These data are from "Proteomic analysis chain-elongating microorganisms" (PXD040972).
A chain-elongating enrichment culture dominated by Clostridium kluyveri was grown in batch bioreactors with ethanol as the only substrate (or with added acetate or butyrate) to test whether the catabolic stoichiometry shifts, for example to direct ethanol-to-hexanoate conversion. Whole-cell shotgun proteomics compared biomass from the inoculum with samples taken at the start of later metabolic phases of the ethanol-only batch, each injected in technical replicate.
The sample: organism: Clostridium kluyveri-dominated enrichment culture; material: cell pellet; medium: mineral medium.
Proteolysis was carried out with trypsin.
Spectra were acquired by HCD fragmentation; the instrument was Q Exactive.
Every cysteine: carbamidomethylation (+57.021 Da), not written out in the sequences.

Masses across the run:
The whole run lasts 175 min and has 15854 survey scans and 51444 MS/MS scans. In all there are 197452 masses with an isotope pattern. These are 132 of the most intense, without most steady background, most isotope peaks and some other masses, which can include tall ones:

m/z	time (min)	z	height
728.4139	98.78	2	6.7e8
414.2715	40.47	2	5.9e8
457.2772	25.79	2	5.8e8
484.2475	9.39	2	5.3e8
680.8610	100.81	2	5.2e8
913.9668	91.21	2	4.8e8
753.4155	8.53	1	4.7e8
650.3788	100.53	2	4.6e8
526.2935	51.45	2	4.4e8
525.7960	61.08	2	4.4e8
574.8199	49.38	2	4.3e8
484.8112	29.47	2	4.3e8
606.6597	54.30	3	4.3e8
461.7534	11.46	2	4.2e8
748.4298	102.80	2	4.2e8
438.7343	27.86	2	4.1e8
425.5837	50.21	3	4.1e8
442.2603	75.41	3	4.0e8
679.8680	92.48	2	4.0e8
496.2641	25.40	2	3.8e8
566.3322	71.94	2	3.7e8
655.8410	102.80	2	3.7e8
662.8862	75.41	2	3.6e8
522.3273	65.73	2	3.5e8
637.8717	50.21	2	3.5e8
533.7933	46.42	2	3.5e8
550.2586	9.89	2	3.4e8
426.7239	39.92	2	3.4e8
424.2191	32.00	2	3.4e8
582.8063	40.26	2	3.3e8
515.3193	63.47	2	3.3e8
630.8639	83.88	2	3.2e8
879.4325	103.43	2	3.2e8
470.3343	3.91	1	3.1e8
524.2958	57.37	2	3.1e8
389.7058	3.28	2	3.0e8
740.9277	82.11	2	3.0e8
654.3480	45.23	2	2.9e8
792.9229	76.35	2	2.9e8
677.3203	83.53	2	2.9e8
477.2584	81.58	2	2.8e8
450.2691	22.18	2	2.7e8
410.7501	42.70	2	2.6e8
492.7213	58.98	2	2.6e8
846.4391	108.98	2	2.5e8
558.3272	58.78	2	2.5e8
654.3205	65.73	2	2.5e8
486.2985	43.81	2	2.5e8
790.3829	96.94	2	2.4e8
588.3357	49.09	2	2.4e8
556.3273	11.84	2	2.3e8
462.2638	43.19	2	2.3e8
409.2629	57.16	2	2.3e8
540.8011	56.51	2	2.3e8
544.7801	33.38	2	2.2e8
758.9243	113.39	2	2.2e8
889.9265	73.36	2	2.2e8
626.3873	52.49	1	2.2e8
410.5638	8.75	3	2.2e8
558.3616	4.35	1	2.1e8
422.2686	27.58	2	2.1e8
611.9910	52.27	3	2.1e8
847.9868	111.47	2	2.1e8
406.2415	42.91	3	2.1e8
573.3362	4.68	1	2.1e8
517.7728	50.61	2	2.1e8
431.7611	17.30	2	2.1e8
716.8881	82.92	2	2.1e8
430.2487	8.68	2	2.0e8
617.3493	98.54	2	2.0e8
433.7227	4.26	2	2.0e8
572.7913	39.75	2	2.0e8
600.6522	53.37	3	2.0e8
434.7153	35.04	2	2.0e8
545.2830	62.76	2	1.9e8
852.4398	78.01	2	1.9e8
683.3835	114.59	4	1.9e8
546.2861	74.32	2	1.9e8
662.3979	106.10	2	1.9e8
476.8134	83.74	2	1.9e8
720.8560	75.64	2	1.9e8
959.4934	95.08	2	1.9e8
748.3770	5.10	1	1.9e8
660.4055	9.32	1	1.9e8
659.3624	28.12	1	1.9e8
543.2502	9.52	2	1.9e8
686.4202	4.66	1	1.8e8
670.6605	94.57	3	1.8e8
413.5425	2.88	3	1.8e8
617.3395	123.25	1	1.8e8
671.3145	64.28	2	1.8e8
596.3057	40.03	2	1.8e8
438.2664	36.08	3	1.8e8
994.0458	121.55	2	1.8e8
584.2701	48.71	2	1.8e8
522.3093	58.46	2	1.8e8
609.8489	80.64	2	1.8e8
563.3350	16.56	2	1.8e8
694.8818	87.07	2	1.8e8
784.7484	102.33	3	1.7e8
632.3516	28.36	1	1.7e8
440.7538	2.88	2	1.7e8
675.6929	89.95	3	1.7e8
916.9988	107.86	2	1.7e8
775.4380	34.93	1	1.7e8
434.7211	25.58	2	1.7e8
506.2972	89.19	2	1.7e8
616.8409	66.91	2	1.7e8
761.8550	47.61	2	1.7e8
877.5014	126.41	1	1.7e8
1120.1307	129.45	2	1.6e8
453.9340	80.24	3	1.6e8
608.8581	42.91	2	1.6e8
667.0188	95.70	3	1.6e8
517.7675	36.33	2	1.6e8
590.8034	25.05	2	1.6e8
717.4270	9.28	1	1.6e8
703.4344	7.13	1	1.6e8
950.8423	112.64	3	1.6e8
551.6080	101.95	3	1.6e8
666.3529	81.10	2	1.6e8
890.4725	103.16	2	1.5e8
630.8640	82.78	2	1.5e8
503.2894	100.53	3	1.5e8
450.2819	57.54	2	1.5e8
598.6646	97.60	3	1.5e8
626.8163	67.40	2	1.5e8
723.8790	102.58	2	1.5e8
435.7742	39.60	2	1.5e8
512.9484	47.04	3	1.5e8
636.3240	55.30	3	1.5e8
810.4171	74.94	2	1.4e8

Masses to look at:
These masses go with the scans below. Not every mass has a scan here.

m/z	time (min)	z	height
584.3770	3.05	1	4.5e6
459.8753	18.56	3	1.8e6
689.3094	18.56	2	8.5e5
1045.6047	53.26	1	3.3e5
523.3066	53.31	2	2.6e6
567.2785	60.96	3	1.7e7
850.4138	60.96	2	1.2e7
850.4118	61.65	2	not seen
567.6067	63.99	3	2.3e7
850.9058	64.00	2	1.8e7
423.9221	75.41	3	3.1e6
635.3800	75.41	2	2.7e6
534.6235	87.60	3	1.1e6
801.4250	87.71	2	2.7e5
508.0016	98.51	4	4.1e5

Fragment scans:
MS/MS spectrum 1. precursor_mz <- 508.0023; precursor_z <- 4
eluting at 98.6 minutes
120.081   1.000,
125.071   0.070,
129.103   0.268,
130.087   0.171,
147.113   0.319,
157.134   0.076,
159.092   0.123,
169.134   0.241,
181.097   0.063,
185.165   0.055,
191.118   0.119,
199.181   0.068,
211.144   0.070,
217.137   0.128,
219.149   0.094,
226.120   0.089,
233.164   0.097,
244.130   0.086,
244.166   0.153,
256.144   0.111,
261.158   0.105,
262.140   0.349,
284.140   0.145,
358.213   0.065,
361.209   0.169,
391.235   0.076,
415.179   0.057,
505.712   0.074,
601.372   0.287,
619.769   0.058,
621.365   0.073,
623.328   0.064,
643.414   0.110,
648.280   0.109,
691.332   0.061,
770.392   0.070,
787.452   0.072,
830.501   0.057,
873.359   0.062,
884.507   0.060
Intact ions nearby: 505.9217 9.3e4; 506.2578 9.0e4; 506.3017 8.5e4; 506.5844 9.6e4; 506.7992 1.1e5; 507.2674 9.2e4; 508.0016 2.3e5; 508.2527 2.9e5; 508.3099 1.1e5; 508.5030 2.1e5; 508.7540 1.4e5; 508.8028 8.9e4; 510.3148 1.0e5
Ion assignments:
147.113: y1 +K
262.140: y2 +D
361.209: y3 +V
621.365: y5 +LF
873.359: b7
505.712: b8(2+) +H
619.769: b10(2+) +LD
648.280: b11(2+) +G
129.103: y1-H2O
130.087: y1-NH3
244.130: y2-H2O
191.118: a2
233.164: int(LF-CO)
261.158: int(LF)
120.081: imm(F)
Candidate peptides:
#1 AFCHEIDHLDGILFVDK 0.99

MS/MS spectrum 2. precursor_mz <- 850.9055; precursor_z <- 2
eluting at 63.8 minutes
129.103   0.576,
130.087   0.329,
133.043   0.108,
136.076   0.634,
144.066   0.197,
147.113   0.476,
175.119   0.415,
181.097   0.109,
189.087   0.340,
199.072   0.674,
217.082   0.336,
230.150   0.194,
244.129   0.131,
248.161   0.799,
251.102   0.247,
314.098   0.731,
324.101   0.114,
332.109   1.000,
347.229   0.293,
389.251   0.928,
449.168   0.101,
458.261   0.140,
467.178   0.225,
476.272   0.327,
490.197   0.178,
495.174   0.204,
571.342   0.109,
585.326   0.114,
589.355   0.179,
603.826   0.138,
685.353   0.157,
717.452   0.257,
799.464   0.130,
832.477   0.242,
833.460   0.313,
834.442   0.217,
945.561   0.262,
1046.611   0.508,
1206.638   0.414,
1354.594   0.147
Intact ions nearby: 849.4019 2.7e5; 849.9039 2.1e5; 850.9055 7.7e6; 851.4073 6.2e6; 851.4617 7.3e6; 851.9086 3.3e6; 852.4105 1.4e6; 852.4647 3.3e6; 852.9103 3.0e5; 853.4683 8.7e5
Ion assignments:
147.113: y1 +K
248.161: y2 +T
347.229: y3 +V
476.272: y4 +E
589.355: y5 +I
717.452: y6 +K
832.477: y7 +D
945.561: y8 +L
1046.611: y9 +T
1206.638: y10 +C
603.826: y10(2+)
685.353: y11(2+) +Y
217.082: b2 +DT
332.109: b3 +N[Deamidated]
495.174: b4 +Y
1354.594: b11
129.103: y1-H2O
130.087: y1-NH3
230.150: y2-H2O
458.261: y4-H2O
571.342: y5-H2O
199.072: b2-H2O
314.098: b3-H2O
189.087: a2
467.178: a4
244.129: int(DK)
324.101: int(YC)
490.197: int(CTLD)
133.043: imm(C(cam))
136.076: imm(Y)
Candidate peptides:
#1 DTN[Deamidated]YCTLDKIEVTK 0.99

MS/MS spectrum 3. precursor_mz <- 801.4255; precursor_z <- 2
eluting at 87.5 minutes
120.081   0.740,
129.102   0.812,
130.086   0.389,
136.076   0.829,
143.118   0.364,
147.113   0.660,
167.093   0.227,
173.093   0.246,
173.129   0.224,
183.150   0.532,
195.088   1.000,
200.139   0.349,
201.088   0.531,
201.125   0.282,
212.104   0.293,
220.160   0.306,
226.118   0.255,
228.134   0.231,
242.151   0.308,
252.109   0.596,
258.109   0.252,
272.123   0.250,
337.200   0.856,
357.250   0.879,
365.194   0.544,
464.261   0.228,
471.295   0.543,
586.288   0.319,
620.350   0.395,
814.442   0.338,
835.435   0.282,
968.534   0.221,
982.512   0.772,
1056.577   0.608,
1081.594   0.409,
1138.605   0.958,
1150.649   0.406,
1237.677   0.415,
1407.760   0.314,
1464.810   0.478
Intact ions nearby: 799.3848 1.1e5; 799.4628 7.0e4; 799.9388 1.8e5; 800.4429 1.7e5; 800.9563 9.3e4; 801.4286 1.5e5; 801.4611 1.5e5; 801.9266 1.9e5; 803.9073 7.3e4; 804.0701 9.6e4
Ion assignments:
835.435: y9
982.512: y10 +F
1081.594: y11 +V
1138.605: y12 +G
1237.677: y13 +V
1407.760: y15 +GI
1464.810: y16 +G
195.088: b2 +HG
252.109: b3 +G
365.194: b4 +I
464.261: b5 +V
620.350: b7 +GV
167.093: a2
337.200: a4
228.134: int(GGI)
120.081: imm(F)
136.076: imm(Y)
Candidate peptides:
#1 HGGIVGVFGYGGGVIGR 0.90

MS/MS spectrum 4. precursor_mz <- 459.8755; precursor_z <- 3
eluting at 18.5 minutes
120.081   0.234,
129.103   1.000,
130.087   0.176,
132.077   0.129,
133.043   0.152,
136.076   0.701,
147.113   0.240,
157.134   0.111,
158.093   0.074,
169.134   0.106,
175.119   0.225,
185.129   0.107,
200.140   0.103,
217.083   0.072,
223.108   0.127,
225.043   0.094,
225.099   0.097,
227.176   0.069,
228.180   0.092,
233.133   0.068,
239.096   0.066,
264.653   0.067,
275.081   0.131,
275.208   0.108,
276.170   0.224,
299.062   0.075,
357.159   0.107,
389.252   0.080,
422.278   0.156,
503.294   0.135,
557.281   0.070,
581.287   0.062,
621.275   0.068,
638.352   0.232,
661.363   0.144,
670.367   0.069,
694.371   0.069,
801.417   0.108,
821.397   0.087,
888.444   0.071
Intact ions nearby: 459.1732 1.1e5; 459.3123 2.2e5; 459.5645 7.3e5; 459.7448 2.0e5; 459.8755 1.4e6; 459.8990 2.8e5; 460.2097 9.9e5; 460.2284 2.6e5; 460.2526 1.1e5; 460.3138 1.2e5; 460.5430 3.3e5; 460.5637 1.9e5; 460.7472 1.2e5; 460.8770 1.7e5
Ion assignments:
147.113: y1 +K
275.208: y2 +K
422.278: y3 +F
638.352: y5 +SE
801.417: y6 +Y
888.444: y7 +S
275.081: b2 +NC
129.103: y1-H2O
130.087: y1-NH3
120.081: imm(F)
133.043: imm(C(cam))
136.076: imm(Y)
Candidate peptides:
#1 NCNTSYSEFKK 0.99

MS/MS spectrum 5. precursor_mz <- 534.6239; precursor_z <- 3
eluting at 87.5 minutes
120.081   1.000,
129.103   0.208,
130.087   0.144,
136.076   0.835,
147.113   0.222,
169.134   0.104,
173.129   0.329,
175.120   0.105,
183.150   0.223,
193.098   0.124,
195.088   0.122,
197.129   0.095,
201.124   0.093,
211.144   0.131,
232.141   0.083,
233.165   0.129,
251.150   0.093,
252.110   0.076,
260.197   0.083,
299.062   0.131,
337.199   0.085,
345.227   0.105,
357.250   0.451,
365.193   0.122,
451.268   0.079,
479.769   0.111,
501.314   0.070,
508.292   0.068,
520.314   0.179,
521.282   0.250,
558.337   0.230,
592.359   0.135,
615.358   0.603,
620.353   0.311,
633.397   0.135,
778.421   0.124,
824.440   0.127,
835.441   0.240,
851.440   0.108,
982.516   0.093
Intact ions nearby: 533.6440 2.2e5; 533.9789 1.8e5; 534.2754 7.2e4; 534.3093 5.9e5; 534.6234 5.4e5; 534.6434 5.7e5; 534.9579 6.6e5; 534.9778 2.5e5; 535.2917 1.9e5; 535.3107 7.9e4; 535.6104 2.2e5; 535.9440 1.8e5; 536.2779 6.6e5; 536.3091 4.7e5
The same neutral mass as scan 3, at another charge and at about the same time. The peaks in common include scan 3's b2, b3, b4, b7, y9 and y10.
Ion assignments:
175.120: y1 +R
232.141: y2 +G
345.227: y3 +I
501.314: y5 +GV
558.337: y6 +G
615.358: y7 +G
778.421: y8 +Y
835.441: y9 +G
982.516: y10 +F
195.088: b2 +HG
252.110: b3 +G
365.193: b4 +I
521.282: b6 +VG
620.353: b7 +V
824.440: b9 +FG
337.199: a4
592.359: a7
120.081: imm(F)
136.076: imm(Y)
Candidate peptides:
#1 HGGIVGVFGYGGGVIGR 0.99

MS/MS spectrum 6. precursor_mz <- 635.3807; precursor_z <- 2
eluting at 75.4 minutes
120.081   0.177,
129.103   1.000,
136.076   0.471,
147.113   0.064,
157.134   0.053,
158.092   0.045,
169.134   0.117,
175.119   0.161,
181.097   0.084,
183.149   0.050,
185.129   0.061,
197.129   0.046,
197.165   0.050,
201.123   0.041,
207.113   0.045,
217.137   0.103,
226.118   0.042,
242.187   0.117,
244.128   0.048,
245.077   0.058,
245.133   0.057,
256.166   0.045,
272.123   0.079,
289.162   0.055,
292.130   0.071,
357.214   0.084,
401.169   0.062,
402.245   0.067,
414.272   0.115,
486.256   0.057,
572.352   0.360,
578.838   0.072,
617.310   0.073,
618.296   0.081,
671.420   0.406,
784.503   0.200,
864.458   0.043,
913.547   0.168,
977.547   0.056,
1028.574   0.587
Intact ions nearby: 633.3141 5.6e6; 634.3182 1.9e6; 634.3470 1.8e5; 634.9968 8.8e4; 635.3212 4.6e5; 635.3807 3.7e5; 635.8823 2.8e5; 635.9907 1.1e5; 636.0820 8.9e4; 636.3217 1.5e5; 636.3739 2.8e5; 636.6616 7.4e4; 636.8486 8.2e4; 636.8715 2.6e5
Ion assignments:
175.119: y1 +R
289.162: y3 +GG
402.245: y4 +L
572.352: y6 +GL
671.420: y7 +V
784.503: y8 +I
913.547: y9 +E
1028.574: y10 +D
578.838: y11(2+) +K
242.187: b2 +LK
357.214: b3 +D
486.256: b4 +E
158.092: y1-NH3
244.128: int(KD)
245.077: int(DE)
Candidate peptides:
#1 LKDEIVGLLGGR 0.99

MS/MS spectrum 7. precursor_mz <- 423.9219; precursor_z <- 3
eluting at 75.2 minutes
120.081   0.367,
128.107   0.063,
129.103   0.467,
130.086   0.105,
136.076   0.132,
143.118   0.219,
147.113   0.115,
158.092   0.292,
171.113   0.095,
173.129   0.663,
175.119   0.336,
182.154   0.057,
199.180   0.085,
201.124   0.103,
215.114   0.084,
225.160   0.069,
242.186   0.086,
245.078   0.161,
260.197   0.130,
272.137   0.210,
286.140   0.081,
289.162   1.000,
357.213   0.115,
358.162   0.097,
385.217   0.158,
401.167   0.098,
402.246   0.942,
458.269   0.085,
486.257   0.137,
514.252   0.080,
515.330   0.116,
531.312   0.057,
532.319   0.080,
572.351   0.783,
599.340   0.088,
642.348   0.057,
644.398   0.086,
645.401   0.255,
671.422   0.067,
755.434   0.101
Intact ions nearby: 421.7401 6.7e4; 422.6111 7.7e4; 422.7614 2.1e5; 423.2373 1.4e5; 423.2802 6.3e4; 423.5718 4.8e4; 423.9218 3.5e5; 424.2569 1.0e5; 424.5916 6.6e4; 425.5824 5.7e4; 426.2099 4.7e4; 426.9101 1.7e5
The same neutral mass as scan 6, in a different charge state and at about the same time. Recurring here: scan 6's b2, b3, b4, y1, y3, y4, y6 and y7.
Ion assignments:
175.119: y1 +R
289.162: y3 +GG
402.246: y4 +L
515.330: y5 +L
572.351: y6 +G
671.422: y7 +V
242.186: b2 +LK
357.213: b3 +D
486.257: b4 +E
599.340: b5 +I
755.434: b7 +VG
158.092: y1-NH3
215.114: y2-NH3
272.137: y3-NH3
385.217: y4-NH3
225.160: b2-NH3
143.118: int(GL-CO)
171.113: int(GL)
245.078: int(DE)
358.162: int(DEI)
Candidate peptides:
#1 LKDEIVGLLGGR 0.99

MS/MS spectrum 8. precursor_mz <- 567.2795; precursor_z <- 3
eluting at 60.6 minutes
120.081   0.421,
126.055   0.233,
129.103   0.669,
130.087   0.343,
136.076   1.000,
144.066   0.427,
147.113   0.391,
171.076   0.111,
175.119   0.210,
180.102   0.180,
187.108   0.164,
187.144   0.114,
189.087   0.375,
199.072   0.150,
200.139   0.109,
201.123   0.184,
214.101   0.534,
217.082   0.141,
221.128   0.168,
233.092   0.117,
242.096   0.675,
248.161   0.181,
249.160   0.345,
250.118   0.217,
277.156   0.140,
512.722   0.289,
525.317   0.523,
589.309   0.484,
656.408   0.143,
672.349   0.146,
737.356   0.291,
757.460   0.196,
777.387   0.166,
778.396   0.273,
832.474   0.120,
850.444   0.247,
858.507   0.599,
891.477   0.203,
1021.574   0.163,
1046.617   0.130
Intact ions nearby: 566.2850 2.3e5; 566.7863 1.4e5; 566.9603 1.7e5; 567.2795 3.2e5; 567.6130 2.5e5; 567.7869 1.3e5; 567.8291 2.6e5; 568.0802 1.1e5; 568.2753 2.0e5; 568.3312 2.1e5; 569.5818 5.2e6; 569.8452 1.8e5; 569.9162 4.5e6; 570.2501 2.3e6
Relative to scan 2, the neutral mass is about 0.98 Da lighter. Shared peaks include scan 2's b2, y1, y2, y7 and y9.
Ion assignments:
147.113: y1 +K
248.161: y2 +T
832.474: y7
1046.617: y9 +TL
217.082: b2 +DT
129.103: y1-H2O
130.087: y1-NH3
199.072: b2-H2O
189.087: a2
136.076: imm(Y)
Candidate peptides:
#1 DTNYCTLDKIEVTK 0.90

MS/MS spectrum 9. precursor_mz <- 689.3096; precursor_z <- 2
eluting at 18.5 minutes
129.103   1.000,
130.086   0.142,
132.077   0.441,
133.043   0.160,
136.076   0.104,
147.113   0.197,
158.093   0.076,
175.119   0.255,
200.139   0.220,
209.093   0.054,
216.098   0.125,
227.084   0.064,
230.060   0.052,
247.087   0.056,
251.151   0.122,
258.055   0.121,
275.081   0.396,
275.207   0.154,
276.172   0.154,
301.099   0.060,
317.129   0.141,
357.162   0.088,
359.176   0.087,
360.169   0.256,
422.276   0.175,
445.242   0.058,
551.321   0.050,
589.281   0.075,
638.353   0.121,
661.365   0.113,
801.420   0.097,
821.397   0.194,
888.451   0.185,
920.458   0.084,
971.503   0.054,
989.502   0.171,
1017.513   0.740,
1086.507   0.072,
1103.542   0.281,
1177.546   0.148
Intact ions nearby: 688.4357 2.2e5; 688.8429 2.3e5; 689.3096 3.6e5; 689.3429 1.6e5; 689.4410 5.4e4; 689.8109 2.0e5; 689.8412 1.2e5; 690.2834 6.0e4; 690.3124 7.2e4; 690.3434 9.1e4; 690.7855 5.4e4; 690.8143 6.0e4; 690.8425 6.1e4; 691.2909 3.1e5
Same neutral mass as scan 4, at another charge and at about the same time. Shared peaks include scan 4's b2, y1, y2, y3, y5, y6 and y7.
Ion assignments:
147.113: y1 +K
275.207: y2 +K
422.276: y3 +F
551.321: y4 +E
638.353: y5 +S
801.420: y6 +Y
888.451: y7 +S
989.502: y8 +T
1103.542: y9 +N
275.081: b2 +NC
129.103: y1-H2O
130.086: y1-NH3
1086.507: y9-NH3
258.055: b2-NH3
247.087: a2
133.043: imm(C(cam))
136.076: imm(Y)
Candidate peptides:
#1 NCNTSYSEFKK 0.99

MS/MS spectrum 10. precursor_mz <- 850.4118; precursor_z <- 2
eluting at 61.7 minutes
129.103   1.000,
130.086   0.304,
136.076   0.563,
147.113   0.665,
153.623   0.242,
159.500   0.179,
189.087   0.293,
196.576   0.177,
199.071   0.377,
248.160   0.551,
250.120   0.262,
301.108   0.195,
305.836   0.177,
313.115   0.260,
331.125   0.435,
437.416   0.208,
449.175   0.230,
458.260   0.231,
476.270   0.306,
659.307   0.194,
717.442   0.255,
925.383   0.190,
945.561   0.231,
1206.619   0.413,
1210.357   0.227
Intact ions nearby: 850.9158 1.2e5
Against scan 2, the neutral mass is about 0.99 Da lighter. Shared peaks include that scan's y1, y2, y4, y6 and y8. Moved by the same mass: that scan's b3 to 331.125.
Ion assignments:
147.113: y1 +K
248.160: y2 +T
476.270: y4 +EV
717.442: y6 +KI
945.561: y8 +LD
331.125: b3 +DTN
129.103: y1-H2O
130.086: y1-NH3
458.260: y4-H2O
199.071: b2-H2O
313.115: b3-H2O
189.087: a2
136.076: imm(Y)
Candidate peptides:
#1 DTNYCTLDKIEVTK 0.99

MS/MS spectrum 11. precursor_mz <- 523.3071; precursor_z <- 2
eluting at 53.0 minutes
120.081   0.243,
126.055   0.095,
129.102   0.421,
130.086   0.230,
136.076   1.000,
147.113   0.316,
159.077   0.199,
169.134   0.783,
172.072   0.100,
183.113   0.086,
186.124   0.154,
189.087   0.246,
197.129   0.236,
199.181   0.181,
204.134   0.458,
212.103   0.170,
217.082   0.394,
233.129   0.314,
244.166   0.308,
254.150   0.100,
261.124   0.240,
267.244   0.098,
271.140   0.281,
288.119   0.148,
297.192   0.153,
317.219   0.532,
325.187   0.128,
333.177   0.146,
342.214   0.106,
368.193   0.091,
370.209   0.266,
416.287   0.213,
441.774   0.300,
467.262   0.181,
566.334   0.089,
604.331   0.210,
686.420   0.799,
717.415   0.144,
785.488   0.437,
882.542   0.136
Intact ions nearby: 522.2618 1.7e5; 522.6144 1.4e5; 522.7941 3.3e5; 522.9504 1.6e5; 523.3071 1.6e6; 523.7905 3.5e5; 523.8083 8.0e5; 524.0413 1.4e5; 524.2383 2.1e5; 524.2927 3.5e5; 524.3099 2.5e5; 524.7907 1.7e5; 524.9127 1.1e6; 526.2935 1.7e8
Ion assignments:
147.113: y1 +K
204.134: y2 +G
317.219: y3 +L
416.287: y4 +V
686.420: y7 +GNV
785.488: y8 +V
882.542: y9 +P
441.774: y9(2+)
261.124: b2 +YP
129.102: y1-H2O
130.086: y1-NH3
186.124: y2-H2O
233.129: a2
169.134: int(PV-CO)
172.072: int(GN)
197.129: int(PV)
254.150: int(PVG)
271.140: int(VGN)
368.193: int(PVGN)
370.209: int(VGNV)
467.262: int(PVGNV)
566.334: int(PVGNVV)
136.076: imm(Y)
Candidate peptides:
#1 YPVGNVVLGK 0.99

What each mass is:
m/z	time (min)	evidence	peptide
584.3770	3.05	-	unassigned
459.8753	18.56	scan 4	NCNTSYSEFKK
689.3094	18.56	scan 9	NCNTSYSEFKK
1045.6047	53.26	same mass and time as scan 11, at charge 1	YPVGNVVLGK
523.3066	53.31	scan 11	YPVGNVVLGK
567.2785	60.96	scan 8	DTNYCTLDKIEVTK
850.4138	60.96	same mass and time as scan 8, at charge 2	DTNYCTLDKIEVTK
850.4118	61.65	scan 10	DTNYCTLDKIEVTK
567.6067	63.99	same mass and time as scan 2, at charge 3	DTN[Deamidated]YCTLDKIEVTK
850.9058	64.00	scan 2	DTN[Deamidated]YCTLDKIEVTK
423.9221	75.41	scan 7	LKDEIVGLLGGR
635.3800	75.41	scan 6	LKDEIVGLLGGR
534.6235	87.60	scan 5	HGGIVGVFGYGGGVIGR
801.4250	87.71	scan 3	HGGIVGVFGYGGGVIGR
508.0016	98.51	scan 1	AFCHEIDHLDGILFVDK